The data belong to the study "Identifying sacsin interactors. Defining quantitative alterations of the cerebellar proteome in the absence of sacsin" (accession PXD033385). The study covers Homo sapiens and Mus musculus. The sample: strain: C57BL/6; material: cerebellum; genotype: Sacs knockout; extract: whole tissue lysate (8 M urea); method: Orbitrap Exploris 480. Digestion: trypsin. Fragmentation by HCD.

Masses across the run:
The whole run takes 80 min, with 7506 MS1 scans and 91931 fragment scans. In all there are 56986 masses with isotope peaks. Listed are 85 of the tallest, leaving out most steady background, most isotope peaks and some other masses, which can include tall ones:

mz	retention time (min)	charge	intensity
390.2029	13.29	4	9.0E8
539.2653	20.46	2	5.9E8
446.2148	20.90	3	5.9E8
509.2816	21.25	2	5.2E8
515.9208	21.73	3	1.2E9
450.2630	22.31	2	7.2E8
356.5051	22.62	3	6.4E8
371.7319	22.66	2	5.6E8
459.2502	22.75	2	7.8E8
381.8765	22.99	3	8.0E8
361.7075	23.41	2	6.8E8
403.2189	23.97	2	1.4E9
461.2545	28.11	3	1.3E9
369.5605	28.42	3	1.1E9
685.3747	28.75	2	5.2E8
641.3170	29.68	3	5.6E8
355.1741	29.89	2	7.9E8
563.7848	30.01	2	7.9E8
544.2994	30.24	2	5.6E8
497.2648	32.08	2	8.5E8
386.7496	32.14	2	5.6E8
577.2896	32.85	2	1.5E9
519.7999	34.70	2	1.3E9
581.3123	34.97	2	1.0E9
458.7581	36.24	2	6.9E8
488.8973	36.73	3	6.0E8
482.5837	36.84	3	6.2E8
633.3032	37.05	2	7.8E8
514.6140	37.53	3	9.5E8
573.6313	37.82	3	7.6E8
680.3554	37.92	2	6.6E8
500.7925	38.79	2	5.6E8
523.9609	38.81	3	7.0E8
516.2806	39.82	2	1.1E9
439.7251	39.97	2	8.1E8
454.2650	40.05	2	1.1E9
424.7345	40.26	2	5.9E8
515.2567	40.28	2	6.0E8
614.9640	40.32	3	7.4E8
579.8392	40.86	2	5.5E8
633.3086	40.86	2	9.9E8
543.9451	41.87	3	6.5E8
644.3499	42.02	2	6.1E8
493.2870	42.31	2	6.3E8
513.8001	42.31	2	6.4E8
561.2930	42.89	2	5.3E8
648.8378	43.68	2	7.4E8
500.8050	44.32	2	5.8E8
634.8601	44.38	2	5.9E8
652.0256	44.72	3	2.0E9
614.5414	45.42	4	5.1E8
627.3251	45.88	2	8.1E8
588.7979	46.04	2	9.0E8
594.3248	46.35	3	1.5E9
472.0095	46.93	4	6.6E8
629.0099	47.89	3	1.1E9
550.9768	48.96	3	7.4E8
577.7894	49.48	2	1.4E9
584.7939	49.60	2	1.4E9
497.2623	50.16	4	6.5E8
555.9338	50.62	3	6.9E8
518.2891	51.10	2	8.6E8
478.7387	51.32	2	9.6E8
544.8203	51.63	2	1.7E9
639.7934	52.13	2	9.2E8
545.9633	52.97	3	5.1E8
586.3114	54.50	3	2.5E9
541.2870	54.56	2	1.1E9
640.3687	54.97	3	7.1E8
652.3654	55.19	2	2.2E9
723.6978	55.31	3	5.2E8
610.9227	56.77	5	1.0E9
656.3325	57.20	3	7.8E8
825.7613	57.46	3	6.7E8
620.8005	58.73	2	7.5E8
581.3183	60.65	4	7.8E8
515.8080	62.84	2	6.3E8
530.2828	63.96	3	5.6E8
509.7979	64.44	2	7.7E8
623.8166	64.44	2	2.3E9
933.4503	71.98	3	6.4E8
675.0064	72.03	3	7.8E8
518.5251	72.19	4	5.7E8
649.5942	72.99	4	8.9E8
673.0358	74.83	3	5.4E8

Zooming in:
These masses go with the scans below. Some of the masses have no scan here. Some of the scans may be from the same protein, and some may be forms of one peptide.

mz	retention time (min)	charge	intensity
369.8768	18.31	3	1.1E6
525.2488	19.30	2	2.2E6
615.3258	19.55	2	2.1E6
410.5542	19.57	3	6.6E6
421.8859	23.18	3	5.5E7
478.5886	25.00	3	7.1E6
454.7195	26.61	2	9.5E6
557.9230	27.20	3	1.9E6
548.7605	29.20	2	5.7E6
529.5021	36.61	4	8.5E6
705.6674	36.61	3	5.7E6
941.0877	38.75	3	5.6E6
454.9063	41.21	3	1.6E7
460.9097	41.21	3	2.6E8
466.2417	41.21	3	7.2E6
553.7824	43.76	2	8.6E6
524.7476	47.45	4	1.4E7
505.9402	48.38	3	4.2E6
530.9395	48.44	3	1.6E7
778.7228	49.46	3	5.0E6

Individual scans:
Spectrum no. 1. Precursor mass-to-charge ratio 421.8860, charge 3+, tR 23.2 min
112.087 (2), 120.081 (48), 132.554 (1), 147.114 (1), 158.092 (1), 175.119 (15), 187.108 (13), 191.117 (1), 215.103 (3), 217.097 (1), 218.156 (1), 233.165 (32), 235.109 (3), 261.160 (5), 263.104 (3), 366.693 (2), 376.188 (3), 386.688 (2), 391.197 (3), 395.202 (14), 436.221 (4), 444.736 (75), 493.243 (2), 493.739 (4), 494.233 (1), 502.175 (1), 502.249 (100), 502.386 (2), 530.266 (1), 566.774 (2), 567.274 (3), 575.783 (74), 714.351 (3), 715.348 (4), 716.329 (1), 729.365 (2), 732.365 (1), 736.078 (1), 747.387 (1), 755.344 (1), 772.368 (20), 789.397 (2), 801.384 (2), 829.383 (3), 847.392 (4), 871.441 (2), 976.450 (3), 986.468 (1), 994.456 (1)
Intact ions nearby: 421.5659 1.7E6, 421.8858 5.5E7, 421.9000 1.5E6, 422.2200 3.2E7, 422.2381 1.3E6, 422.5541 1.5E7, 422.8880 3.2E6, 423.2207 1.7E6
Call: LFDVGGQRSER - 99%
From: Guanine nucleotide-binding protein G(o) subunit alpha (Gnao1, P18872)
Fragment ions:
112.087 → imm. R-NH3
120.081 → imm. F
158.092 → y1-NH3
175.119 → y1
187.108 → DV-CO internal
215.103 → DV internal
233.165 → a2
235.109 → FD-CO internal
261.160 → b2
263.104 → FD internal
366.693 → y6^2
376.188 → b3
386.688 → y7-NH3^2
391.197 → y3
395.202 → y7^2
436.221 → y8-NH3^2
444.736 → y8^2
493.243 → y9-H2O^2
493.739 → y9-NH3^2
502.249 → y9^2
530.266 → y4-NH3
566.774 → y10-H2O^2
567.274 → y10-NH3^2
575.783 → y10^2
715.348 → y6-NH3
772.368 → y7-NH3
789.397 → y7
871.441 → y8-NH3
986.468 → y9-NH3

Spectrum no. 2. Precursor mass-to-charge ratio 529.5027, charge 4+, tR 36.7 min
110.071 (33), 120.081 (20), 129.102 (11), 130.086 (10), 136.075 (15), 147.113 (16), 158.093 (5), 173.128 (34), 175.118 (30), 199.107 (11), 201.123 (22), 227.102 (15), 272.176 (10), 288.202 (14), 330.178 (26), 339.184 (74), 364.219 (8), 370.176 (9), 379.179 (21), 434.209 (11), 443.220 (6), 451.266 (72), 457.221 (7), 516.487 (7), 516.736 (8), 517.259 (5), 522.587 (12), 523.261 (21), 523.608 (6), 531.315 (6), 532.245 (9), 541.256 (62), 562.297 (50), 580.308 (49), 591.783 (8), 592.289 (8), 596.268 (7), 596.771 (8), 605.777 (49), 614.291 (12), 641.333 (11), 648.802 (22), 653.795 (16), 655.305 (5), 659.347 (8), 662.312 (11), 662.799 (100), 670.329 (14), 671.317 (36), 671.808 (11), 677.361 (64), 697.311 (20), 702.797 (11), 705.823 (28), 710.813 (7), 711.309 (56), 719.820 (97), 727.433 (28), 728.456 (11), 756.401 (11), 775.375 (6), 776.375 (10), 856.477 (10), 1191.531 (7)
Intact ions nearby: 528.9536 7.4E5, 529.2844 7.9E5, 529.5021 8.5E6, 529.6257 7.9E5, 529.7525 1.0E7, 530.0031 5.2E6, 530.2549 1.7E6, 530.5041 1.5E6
Call: ERYFDRVDENNPEYLR - 99%
From: Alpha-adducin (Add1, Q9QYC0)
Fragment ions:
120.081 → imm. F
136.075 → imm. Y
158.093 → y1-NH3
175.118 → y1
199.107 → PE-CO internal
227.102 → PE internal
288.202 → y2
330.178 → y5-H2O^2
339.184 → y5^2
434.209 → b6^2
451.266 → y3
532.245 → b8-H2O^2
541.256 → b8^2
562.297 → y4-H2O
580.308 → y4
596.771 → b9-H2O^2
605.777 → b9^2
653.795 → b10-H2O^2
659.347 → y5-H2O
662.799 → b10^2
677.361 → y5
710.813 → b11-H2O^2
711.309 → b5
719.820 → b11^2

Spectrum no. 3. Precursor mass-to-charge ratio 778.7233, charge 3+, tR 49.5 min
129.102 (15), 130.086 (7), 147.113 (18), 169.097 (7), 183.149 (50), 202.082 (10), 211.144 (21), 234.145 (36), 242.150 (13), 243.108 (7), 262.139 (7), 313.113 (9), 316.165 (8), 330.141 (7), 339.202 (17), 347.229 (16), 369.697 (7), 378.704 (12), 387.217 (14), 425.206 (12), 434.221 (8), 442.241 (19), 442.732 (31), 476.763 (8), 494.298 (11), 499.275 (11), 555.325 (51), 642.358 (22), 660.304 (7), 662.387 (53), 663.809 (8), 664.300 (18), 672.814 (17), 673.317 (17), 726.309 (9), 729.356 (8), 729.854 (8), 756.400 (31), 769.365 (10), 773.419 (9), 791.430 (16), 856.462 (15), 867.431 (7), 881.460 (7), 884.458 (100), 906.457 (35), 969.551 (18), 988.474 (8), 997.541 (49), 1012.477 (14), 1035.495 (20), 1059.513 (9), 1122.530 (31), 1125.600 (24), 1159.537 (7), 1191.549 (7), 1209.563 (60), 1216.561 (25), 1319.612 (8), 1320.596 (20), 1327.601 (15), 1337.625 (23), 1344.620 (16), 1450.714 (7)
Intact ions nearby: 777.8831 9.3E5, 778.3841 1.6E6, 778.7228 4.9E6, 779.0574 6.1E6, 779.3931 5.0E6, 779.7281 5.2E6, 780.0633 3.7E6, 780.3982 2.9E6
Call: RN(+0.98)GLLSNQLQSSEDEPAFISK - 95%
From: A-type voltage-gated potassium channel KCND2 (Kcnd2, Q9Z0V2)
Fragment ions:
129.102 → y1-H2O
130.086 → y1-NH3
147.113 → y1
169.097 → PA internal
202.082 → SN internal
234.145 → y2
242.150 → QL internal
243.108 → NQ internal
316.165 → PAF internal
330.141 → SNQ internal
347.229 → y3
369.697 → b7-H2O^2
378.704 → b7^2
387.217 → y7-H2O^2
434.221 → b8-NH3^2
442.241 → b4
442.732 → b8^2
494.298 → y4
499.275 → b9^2
555.325 → b5
642.358 → b6
660.304 → y12-H2O^2
662.387 → y6
756.400 → b7
773.419 → y7-H2O
791.430 → y7
856.462 → a8
867.431 → b8-NH3
884.458 → b8
906.457 → y8
969.551 → a9
997.541 → b9
1035.495 → y9
1122.530 → y10
1125.600 → b10
1191.549 → y11-H2O
1209.563 → y11
1319.612 → y12-H2O
1320.596 → y12-NH3
1337.625 → y12
1450.714 → y13

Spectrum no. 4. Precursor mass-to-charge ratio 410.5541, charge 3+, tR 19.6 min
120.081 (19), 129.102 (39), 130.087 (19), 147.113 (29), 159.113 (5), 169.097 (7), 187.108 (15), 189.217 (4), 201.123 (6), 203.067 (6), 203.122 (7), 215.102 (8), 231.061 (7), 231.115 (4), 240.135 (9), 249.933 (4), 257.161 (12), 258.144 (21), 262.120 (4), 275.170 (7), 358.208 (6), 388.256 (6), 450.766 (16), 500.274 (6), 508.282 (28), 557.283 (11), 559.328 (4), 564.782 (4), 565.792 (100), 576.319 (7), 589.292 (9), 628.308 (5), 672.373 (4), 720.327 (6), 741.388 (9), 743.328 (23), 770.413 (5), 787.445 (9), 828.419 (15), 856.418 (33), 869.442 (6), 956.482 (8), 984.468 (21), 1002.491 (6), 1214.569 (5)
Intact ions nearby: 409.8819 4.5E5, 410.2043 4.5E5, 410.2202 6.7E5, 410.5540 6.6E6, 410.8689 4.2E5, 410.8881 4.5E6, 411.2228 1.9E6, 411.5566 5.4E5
Call: VDDLNREIQK - 99%
From: Formin-binding protein 1 (Fnbp1, Q80TY0)
Fragment ions:
129.102 → y1-H2O
130.087 → y1-NH3
147.113 → y1
187.108 → a2
203.067 → DD-CO internal
215.102 → b2
231.061 → DD internal
257.161 → y2-H2O
258.144 → y2-NH3
275.170 → y2
388.256 → y3
450.766 → y7^2
500.274 → y4-NH3
508.282 → y8^2
557.283 → y9-NH3^2
565.792 → y9^2
770.413 → y6-NH3
787.445 → y6

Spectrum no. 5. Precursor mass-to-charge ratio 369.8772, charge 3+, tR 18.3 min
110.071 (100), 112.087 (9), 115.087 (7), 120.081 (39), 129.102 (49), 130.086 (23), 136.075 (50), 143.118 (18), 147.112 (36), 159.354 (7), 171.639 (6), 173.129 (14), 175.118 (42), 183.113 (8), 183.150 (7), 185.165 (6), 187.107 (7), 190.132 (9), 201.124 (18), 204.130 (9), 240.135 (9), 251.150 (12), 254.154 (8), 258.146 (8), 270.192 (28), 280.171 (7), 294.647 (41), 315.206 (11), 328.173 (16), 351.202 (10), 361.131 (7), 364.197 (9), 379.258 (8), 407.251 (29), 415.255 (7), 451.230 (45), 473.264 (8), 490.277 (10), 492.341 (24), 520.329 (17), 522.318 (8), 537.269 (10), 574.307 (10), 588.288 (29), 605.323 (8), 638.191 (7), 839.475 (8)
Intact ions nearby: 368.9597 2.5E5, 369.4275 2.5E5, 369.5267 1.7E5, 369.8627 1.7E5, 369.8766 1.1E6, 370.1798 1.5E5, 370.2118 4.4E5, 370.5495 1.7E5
Call: RLHLHFER - 95%
From: Seizure 6-like protein 2 (Sez6l2, Q4V9Z5)
Fragment ions:
110.071 → imm. H
112.087 → imm. R-NH3
120.081 → imm. F
175.118 → y1
204.130 → b3^2
251.150 → LH internal
270.192 → b2
294.647 → y4^2
364.197 → parent-NH3^3
379.258 → a3
407.251 → b3
451.230 → y3
492.341 → a4
520.329 → b4
588.288 → y4

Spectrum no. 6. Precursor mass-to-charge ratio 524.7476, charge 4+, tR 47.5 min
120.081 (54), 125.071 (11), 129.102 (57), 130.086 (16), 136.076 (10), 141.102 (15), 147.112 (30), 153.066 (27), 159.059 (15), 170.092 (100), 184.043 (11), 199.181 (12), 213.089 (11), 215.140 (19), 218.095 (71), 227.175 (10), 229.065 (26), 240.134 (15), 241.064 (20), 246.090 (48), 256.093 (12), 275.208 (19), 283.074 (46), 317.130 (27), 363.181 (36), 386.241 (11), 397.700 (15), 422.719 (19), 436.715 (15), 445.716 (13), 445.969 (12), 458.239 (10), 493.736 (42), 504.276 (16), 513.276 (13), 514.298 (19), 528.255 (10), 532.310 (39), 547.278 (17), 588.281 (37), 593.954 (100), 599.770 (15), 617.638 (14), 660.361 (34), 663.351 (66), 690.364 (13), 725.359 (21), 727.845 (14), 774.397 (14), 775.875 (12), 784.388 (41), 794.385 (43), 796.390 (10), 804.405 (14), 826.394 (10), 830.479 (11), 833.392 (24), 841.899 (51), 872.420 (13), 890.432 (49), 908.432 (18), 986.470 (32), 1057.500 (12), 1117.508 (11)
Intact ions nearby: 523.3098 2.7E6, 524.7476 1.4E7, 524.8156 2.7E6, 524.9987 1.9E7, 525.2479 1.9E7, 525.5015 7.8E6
Call: NMAPDLRQDFNMMEQKK - 99%
From: Alpha-adducin (Add1, Q9QYC0)
Fragment ions:
120.081 → imm. F
129.102 → y1-H2O
130.086 → y1-NH3
147.112 → y1
213.089 → PD internal
218.095 → a2
229.065 → b2-NH3
246.090 → b2
275.208 → y2
317.130 → b3
386.241 → y3-NH3
397.700 → y6^2
445.716 → y7-H2O^2
513.276 → DLRQ internal
514.298 → y4-H2O
528.255 → y8^2
532.310 → y4
593.954 → y14^3
617.638 → y15^3
663.351 → y5
725.359 → PDLRQD internal
727.845 → y11^2
775.875 → y12-NH3^2
784.388 → y12^2
794.385 → y6
833.392 → y13-NH3^2
841.899 → y13^2
890.432 → y14^2
908.432 → y7

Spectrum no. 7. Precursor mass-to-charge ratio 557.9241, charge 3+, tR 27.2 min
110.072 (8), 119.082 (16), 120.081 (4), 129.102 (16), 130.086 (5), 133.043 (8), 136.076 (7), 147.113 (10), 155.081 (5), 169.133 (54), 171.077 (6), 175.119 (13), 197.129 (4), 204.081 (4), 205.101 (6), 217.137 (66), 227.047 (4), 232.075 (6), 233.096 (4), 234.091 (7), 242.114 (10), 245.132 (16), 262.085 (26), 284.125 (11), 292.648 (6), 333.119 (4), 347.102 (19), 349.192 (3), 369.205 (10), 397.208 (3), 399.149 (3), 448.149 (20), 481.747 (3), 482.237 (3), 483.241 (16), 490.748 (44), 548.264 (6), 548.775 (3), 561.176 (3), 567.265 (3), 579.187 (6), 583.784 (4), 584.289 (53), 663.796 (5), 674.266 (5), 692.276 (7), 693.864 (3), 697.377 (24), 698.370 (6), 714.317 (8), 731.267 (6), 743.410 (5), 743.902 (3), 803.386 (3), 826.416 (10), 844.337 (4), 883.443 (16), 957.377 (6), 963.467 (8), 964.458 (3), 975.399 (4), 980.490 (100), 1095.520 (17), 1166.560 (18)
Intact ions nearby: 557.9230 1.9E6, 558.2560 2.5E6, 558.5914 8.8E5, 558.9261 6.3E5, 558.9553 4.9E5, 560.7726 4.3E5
Call: IMTC(+57.02)ADPGEITNGHR - 99%
From: Seizure 6-like protein 2 (Sez6l2, Q4V9Z5)
Fragment ions:
110.072 → imm. H
133.043 → imm. C(cam)
155.081 → PG internal
175.119 → y1
204.081 → C(+57.02)A-CO internal
205.101 → MT-CO internal
217.137 → a2
232.075 → C(+57.02)A internal
233.096 → MT internal
234.091 → TC(+57.02)-CO internal
245.132 → b2
262.085 → TC(+57.02) internal
284.125 → ADP internal
292.648 → y5^2
347.102 → C(+57.02)AD internal
349.192 → y6^2
369.205 → y3
397.208 → PGEI internal
399.149 → DPGE internal
448.149 → TC(+57.02)AD internal
481.747 → y9-H2O^2
482.237 → y9-NH3^2
483.241 → y4
490.748 → y9^2
548.264 → y10^2
567.265 → y5-NH3
583.784 → y11^2
584.289 → y5
663.796 → y12^2
674.266 → b6-H2O
692.276 → b6
697.377 → y6
714.317 → y13^2
826.416 → y7
883.443 → y8
957.377 → b9-H2O
963.467 → y9-NH3
975.399 → b9
980.490 → y9
1095.520 → y10
1166.560 → y11

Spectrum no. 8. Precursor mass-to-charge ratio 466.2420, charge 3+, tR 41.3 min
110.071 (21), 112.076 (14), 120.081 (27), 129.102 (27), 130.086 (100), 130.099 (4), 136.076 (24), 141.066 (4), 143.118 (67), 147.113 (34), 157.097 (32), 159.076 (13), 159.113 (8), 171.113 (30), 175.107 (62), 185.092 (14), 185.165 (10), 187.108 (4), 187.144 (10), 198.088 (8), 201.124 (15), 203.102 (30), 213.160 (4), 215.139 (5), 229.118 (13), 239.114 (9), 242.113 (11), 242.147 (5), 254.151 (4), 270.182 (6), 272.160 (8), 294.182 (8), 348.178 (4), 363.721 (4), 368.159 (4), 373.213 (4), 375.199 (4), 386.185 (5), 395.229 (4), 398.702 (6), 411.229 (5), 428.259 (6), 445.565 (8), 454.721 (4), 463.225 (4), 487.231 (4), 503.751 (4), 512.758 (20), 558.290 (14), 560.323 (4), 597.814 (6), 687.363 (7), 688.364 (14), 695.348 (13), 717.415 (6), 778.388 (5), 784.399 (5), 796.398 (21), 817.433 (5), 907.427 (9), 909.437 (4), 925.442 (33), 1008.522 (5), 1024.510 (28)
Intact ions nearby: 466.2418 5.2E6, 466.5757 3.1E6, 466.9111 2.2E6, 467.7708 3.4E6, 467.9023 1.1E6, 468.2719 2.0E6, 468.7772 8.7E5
Call: TTGIVETH(+15.99)FTFK - 30% / anything else - 70%
From: Guanine nucleotide-binding protein G(o) subunit alpha (Gnao1, P18872) (or a close relative), if the peptide is right
Fragment ions:
110.071 → imm. H
120.081 → imm. F
129.102 → y1-H2O
130.086 → y1-NH3
141.066 → TG-H2O internal
143.118 → GI-CO internal
147.113 → y1
159.076 → TG internal
171.113 → GI internal
175.107 → a2
185.092 → b2-H2O
185.165 → IV-CO internal
201.124 → VE-CO internal
203.102 → b2
213.160 → IV internal
229.118 → VE internal
242.113 → b3-H2O
254.151 → TGI-H2O internal
270.182 → GIV internal
272.160 → TGI internal
294.182 → y2
348.178 → y5^2
395.229 → y3
398.702 → y6^2
463.225 → y7^2
503.751 → y8-H2O^2
512.758 → y8^2
597.814 → y10^2
695.348 → y5
778.388 → y6-H2O
796.398 → y6
907.427 → y7-H2O
925.442 → y7
1024.510 → y8

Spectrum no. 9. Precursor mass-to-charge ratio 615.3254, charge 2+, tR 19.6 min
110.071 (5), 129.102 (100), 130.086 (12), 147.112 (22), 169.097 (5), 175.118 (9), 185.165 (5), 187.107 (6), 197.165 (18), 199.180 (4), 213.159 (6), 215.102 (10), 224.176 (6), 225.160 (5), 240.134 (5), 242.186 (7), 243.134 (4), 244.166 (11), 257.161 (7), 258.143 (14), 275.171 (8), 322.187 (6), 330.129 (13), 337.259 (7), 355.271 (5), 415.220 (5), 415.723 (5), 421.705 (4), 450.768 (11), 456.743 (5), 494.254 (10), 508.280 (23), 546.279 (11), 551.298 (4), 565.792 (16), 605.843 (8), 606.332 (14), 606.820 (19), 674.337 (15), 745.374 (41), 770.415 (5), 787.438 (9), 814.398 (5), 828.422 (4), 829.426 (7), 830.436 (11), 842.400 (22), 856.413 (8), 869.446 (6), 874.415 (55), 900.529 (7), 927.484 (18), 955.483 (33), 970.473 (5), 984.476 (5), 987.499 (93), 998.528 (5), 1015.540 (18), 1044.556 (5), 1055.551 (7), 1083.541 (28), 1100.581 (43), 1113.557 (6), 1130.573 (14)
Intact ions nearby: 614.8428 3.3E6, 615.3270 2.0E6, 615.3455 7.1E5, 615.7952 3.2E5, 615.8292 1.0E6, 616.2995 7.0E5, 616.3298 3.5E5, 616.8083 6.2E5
Same neutral mass as scan 4, in a different charge state and at about the same time. Shared peaks include scan 4's b2, y1, y2, y6, y7^2, y8^2 and y9^2.
Call: VDDLNREIQK - 99%
From: Formin-binding protein 1 (Fnbp1, Q80TY0)
Fragment ions:
129.102 → y1-H2O
130.086 → y1-NH3
147.112 → y1
187.107 → a2
215.102 → b2
257.161 → y2-H2O
258.143 → y2-NH3
275.171 → y2
330.129 → b3
421.705 → b7^2
450.768 → y7^2
508.280 → y8^2
565.792 → y9^2
606.820 → parent-NH3^2
770.415 → y6-NH3
787.438 → y6
814.398 → a7
842.400 → b7
900.529 → y7
927.484 → a8
955.483 → b8
998.528 → y8-NH3
1055.551 → a9
1083.541 → b9
1113.557 → y9-NH3
1130.573 → y9
Likely also present: KLLEAQSHFR [z=2] - y1 175.118, b2 242.186, y2 322.187, b3 355.271, y4 546.279, y5 674.337, y6 745.374, y7 874.415, y8 987.499, y9 1100.581

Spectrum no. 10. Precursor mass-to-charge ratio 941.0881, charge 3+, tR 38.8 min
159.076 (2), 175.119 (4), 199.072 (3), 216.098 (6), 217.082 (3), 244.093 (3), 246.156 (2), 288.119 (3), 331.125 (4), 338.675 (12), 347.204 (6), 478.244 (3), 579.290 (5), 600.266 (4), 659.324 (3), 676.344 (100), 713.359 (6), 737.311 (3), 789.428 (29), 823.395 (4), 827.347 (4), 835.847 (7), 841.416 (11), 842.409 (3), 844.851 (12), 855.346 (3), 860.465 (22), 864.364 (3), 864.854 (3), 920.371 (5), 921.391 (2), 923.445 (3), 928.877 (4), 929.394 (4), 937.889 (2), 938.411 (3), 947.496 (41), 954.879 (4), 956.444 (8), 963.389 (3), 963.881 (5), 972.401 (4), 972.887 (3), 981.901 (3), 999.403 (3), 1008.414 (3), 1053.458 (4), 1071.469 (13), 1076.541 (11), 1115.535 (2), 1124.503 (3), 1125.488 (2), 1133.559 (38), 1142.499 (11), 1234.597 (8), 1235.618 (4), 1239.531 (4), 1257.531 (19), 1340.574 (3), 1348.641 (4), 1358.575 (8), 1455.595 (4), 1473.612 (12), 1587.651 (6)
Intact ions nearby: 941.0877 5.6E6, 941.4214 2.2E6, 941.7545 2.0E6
Call: ENAERLQDDADTDNTGESALPTMTAR - 99%
From: A-type voltage-gated potassium channel KCND2 (Kcnd2, Q9Z0V2)
Fragment ions:
159.076 → TG internal
175.119 → y1
199.072 → DT-H2O internal
216.098 → a2
217.082 → DT internal
244.093 → b2
246.156 → y2
288.119 → ADT internal
331.125 → TDN internal
338.675 → y6^2
347.204 → y3
478.244 → y4
579.290 → y5
600.266 → b5
659.324 → y6-NH3
676.344 → y6
713.359 → b6
737.311 → b13^2
789.428 → y7
835.847 → b15-H2O^2
841.416 → b7
844.851 → b15^2
860.465 → y8
864.364 → b16-H2O^2
864.854 → b16-NH3^2
928.877 → b17-H2O^2
937.889 → b17^2
947.496 → y9
956.444 → b8
972.401 → b18-H2O^2
972.887 → b18-NH3^2
1008.414 → b19-NH3^2
1053.458 → b9-H2O
1071.469 → b9
1076.541 → y10
1124.503 → b10-H2O
1125.488 → b10-NH3
1133.559 → y11
1142.499 → b10
1234.597 → y12
1239.531 → b11-H2O
1257.531 → b11
1340.574 → b12-H2O
1348.641 → y13
1358.575 → b12
1455.595 → b13-H2O
1473.612 → b13
1587.651 → b14

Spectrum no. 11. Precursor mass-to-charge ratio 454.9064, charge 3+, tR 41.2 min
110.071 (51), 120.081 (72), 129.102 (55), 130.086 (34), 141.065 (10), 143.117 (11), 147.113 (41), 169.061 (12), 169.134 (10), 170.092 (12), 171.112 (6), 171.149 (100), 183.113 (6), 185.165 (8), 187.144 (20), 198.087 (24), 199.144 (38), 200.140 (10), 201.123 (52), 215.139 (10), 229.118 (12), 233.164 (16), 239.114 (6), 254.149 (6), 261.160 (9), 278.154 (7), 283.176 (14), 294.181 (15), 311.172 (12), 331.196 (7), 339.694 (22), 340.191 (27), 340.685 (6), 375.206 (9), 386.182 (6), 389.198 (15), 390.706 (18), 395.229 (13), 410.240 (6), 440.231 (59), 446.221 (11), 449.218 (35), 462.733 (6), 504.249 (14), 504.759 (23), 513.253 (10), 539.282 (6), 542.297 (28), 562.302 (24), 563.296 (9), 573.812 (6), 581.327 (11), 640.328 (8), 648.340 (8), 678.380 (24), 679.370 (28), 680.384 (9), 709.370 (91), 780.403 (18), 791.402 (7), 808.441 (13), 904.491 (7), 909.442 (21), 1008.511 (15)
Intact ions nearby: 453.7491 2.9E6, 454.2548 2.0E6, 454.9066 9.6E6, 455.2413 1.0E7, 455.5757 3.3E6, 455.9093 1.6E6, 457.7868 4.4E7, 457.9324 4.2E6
Call: T(-18.01)TGIVETHFTFK - 60% / TT(-18.01)GIVETHFTFK - 30%
Positional isomers that this scan does not fully resolve.
From: Guanine nucleotide-binding protein G(o) subunit alpha (Gnao1, P18872) (or a close relative)
Fragment ions (top candidate):
110.071 → imm. H
120.081 → imm. F
129.102 → y1-H2O
130.086 → y1-NH3
147.113 → y1
294.181 → y2
386.182 → THF internal
390.706 → y6^2
395.229 → y3
446.221 → y7-H2O^2
504.759 → y8^2
542.297 → y4
640.328 → y11^2
780.403 → y6
909.442 → y7
1008.511 → y8

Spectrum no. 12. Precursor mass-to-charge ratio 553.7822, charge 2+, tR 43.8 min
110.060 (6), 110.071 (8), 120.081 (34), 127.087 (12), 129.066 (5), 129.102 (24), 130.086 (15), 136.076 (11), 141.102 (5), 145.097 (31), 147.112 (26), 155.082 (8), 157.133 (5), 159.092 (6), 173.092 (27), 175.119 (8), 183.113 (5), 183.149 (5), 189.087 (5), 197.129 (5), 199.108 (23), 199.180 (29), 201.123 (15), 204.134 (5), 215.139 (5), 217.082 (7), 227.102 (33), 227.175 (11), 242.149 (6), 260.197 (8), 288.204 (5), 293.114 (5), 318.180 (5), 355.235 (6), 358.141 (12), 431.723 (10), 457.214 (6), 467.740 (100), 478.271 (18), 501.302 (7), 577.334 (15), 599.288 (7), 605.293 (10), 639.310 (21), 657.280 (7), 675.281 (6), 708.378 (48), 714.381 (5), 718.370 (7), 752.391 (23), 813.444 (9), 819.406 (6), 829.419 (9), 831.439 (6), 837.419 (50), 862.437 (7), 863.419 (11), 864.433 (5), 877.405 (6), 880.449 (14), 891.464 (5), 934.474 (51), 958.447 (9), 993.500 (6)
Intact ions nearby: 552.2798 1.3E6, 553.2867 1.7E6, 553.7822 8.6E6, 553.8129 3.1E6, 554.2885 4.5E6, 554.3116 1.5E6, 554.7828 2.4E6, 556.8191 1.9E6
Call: ATPEMVSMLK - 99%
From: Glutaryl-CoA dehydrogenase, mitochondrial (Gcdh, Q60759)
Fragment ions:
129.102 → y1-H2O
130.086 → y1-NH3
145.097 → a2
147.112 → y1
155.082 → b2-H2O
173.092 → b2
199.108 → TP internal
227.102 → PE internal
242.149 → a3
260.197 → y2
358.141 → PEM internal
457.214 → PEMV internal
467.740 → y8^2
478.271 → y4
577.334 → y5
675.281 → PEMVSM internal
708.378 → y6
819.406 → y7-H2O
837.419 → y7
934.474 → y8
Likely also present: LLQISSFNGK [z=2] - y2 204.134, b2 227.175, y3 318.180, b3 355.235, y6 639.310, y7 752.391, y8 880.449

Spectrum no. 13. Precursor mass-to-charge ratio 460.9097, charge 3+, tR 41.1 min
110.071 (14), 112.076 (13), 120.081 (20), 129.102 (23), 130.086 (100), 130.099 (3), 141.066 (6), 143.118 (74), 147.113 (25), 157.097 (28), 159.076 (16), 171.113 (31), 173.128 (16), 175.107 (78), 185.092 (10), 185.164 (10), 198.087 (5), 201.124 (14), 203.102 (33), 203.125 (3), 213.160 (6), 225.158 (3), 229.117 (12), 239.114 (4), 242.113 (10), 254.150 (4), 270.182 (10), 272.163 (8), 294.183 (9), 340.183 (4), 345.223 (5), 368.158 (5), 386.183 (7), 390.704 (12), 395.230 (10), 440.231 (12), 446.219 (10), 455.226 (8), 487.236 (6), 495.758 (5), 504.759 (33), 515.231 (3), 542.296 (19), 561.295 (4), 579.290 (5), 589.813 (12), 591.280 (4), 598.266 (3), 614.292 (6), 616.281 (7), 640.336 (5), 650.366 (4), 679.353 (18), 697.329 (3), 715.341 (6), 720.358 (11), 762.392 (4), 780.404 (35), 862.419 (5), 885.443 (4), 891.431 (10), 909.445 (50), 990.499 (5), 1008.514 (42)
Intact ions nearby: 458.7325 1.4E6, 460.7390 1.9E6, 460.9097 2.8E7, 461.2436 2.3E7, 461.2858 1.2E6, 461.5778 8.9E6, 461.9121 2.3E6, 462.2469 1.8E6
Call: TTGIVETHFTFK - 99%
From: Guanine nucleotide-binding protein G(o) subunit alpha (Gnao1, P18872) (or a close relative)
Fragment ions:
110.071 → imm. H
120.081 → imm. F
129.102 → y1-H2O
130.086 → y1-NH3
141.066 → TG-H2O internal
143.118 → GI-CO internal
147.113 → y1
159.076 → TG internal
171.113 → GI internal
175.107 → a2
185.092 → b2-H2O
185.164 → IV-CO internal
201.124 → VE-CO internal
203.102 → b2
213.160 → IV internal
229.117 → VE internal
239.114 → TH internal
242.113 → b3-H2O
270.182 → GIV internal
294.183 → y2
340.183 → y5^2
368.158 → ETH internal
386.183 → THF internal
390.704 → y6^2
395.230 → y3
446.219 → y7-H2O^2
455.226 → y7^2
495.758 → y8-H2O^2
504.759 → y8^2
542.296 → y4
589.813 → y10^2
640.336 → y11^2
679.353 → y5
762.392 → y6-H2O
780.404 → y6
891.431 → y7-H2O
909.445 → y7
990.499 → y8-H2O
1008.514 → y8

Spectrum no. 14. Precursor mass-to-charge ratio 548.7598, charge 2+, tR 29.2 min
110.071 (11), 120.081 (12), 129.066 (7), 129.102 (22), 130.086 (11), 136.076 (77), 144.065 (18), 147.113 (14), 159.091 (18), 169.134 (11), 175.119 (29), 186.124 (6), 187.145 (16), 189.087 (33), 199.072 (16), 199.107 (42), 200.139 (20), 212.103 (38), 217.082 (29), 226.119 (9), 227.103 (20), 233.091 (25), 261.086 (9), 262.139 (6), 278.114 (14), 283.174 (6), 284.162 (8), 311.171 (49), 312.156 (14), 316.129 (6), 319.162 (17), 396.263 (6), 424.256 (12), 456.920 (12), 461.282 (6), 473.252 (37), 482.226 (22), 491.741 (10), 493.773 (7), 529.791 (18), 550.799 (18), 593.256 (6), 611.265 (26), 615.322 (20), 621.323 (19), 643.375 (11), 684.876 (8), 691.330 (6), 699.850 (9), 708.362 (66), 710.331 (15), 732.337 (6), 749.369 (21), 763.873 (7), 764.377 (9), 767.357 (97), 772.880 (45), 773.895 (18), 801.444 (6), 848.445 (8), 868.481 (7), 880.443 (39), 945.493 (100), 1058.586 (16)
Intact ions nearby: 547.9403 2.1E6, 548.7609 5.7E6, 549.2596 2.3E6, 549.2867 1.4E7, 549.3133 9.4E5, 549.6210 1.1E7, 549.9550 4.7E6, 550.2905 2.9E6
Call: DTLGVEYGDK - 99%
From: Guanine nucleotide-binding protein G(o) subunit alpha (Gnao1, P18872)
Fragment ions:
129.102 → y1-H2O
130.086 → y1-NH3
136.076 → imm. Y
147.113 → y1
189.087 → a2
199.072 → b2-H2O
217.082 → b2
262.139 → y2
312.156 → b3-H2O
319.162 → y3
482.226 → y4
593.256 → y5-H2O
611.265 → y5
710.331 → y6
767.357 → y7
880.443 → y8

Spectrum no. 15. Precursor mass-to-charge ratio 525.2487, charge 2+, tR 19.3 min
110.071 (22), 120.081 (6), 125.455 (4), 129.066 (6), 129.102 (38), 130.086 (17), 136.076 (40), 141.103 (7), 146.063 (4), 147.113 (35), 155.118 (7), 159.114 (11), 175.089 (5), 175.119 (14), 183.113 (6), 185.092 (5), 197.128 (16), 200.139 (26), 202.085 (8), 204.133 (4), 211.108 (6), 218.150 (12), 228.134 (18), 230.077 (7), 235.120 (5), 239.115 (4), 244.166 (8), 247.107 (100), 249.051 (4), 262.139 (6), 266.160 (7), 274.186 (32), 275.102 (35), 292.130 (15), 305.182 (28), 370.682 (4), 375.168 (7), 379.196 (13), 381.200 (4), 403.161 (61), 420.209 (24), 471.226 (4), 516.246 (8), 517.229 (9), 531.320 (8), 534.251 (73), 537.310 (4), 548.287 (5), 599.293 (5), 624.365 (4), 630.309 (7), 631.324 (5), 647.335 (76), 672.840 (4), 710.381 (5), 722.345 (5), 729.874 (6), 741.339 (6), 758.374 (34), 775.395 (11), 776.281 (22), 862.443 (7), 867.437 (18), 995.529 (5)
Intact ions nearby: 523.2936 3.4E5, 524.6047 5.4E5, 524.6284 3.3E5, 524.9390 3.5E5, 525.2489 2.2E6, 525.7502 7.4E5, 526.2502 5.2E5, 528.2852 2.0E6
Call: (-18.01)-EYQLNDSAK - 75% / anything else - 25%
From: Guanine nucleotide-binding protein G(o) subunit alpha (Gnao1, P18872), if the peptide is right
Fragment ions:
129.102 → y1-H2O
130.086 → y1-NH3
136.076 → imm. Y
147.113 → y1
200.139 → y2-H2O
218.150 → y2
228.134 → LN internal
230.077 → ND internal
247.107 → a2
275.102 → b2
292.130 → YQ internal
305.182 → y3
375.168 → a3
379.196 → y7-H2O^2
403.161 → b3
420.209 → y4
516.246 → b4
517.229 → y5-NH3
534.251 → y5
630.309 → y6-NH3
647.335 → y6
758.374 → y7-NH3
775.395 → y7

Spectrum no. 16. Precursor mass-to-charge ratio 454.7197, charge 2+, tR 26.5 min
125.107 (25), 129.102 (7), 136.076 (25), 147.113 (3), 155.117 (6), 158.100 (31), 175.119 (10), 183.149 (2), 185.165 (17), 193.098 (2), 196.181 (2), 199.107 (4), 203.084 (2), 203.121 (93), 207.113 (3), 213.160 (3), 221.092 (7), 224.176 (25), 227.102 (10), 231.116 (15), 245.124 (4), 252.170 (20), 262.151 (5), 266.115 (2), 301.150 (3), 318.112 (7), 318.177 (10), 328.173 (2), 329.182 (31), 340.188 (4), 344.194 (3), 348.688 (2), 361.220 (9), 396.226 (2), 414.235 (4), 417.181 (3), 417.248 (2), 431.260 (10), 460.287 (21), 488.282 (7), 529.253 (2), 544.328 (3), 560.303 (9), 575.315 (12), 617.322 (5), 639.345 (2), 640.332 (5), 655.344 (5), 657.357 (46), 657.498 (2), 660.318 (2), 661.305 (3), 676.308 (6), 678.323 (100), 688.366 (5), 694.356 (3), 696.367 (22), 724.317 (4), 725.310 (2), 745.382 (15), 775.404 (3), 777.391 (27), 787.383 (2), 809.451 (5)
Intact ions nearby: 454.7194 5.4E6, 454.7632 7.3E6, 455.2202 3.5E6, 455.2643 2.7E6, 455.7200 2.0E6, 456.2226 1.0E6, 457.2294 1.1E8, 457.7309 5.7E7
Call: MVCDVVSR - 99%
From: Guanine nucleotide-binding protein G(o) subunit alpha (Gnao1, P18872)
Fragment ions:
175.119 → y1
203.084 → VC internal
203.121 → a2
231.116 → b2
245.124 → y2-NH3
262.151 → y2
318.112 → VCD internal
344.194 → y3-NH3
361.220 → y3
417.181 → VCDV internal
460.287 → y4
575.315 → y5
660.318 → y6-H2O
678.323 → y6
777.391 → y7

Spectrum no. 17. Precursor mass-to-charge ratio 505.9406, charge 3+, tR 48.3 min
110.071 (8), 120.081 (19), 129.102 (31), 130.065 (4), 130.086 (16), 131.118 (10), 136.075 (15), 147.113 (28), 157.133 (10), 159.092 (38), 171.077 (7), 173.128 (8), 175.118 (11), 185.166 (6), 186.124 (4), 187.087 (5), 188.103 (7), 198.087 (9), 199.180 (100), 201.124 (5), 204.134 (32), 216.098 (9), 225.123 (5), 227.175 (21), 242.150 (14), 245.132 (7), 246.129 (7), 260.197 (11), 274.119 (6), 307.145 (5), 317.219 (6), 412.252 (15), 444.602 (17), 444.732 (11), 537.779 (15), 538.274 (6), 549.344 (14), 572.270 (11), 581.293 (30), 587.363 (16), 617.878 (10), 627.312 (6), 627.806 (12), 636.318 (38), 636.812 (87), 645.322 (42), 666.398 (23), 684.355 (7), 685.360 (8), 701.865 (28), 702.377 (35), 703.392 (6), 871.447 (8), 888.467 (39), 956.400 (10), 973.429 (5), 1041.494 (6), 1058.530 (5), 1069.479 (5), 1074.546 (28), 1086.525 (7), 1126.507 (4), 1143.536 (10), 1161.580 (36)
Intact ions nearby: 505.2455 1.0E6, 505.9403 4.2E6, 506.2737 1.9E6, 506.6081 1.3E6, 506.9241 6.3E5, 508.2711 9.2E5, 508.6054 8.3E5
Call: IIQSWWDRNLGK - 99%
From: Bcl2-associated agonist of cell death (Bad, Q61337)
Fragment ions:
129.102 → y1-H2O
130.086 → y1-NH3
147.113 → y1
159.092 → imm. W
186.124 → y2-H2O
188.103 → QS-CO internal
198.087 → QS-H2O internal
199.180 → a2
204.134 → y2
216.098 → QS internal
227.175 → b2
242.150 → IQ internal
274.119 → SW internal
317.219 → y3
537.779 → y8^2
581.293 → y9^2
587.363 → y5
636.318 → y10-H2O^2
636.812 → y10-NH3^2
645.322 → y10^2
685.360 → b11^2
701.865 → y11^2
871.447 → y7-NH3
888.467 → y7
1074.546 → y8
1161.580 → y9

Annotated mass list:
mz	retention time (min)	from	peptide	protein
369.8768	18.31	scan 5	RLHLHFER	Sez6l2
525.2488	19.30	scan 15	(-18.01)-EYQLNDSAK (uncertain)	Gnao1, if the peptide is right
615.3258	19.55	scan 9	VDDLNREIQK	Fnbp1
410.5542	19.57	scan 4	VDDLNREIQK	Fnbp1
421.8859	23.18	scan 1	LFDVGGQRSER	Gnao1
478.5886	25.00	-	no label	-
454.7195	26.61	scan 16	MVCDVVSR	Gnao1
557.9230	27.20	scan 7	IMTC(+57.02)ADPGEITNGHR	Sez6l2
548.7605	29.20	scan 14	DTLGVEYGDK	Gnao1
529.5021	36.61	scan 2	ERYFDRVDENNPEYLR	Add1
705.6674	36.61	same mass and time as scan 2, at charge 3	ERYFDRVDENNPEYLR	Add1
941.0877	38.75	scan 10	ENAERLQDDADTDNTGESALPTMTAR	Kcnd2
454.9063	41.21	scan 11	T(-18.01)TGIVETHFTFK (site uncertain)	Gnao1 (or a close relative)
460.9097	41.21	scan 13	TTGIVETHFTFK	Gnao1 (or a close relative)
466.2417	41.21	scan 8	TTGIVETH(+15.99)FTFK (only a guess)	Gnao1 (or a close relative), if the peptide is right
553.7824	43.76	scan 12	ATPEMVSMLK	Gcdh
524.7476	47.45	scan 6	NMAPDLRQDFNMMEQKK	Add1
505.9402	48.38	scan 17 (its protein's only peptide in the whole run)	IIQSWWDRNLGK	Bad (rests on one peptide)
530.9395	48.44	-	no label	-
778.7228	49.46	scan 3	RN(+0.98)GLLSNQLQSSEDEPAFISK	Kcnd2

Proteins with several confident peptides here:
- Scans 1, 11, 13, 14 and 16: 4 peptides of Guanine nucleotide-binding protein G(o) subunit alpha (Gnao1, P18872). These scans cover residues 89-98, 106-113, 182-193 and 199-209 of its 354 residues. 1 of the peptides could also come from a close relative. Scans 8 and 15 may belong here too.
- Scans 2 and 6: 2 peptides of Alpha-adducin (Add1, Q9QYC0). These scans cover residues 22-37 and 40-56 of its 735 residues.
- Scans 3 and 10: 2 peptides of A-type voltage-gated potassium channel KCND2 (Kcnd2, Q9Z0V2). These scans cover residues 143-168 and 449-469 of its 630 residues.
- Scans 5 and 7: 2 peptides of Seizure 6-like protein 2 (Sez6l2, Q4V9Z5). These scans cover residues 387-394 and 702-716 of its 910 residues.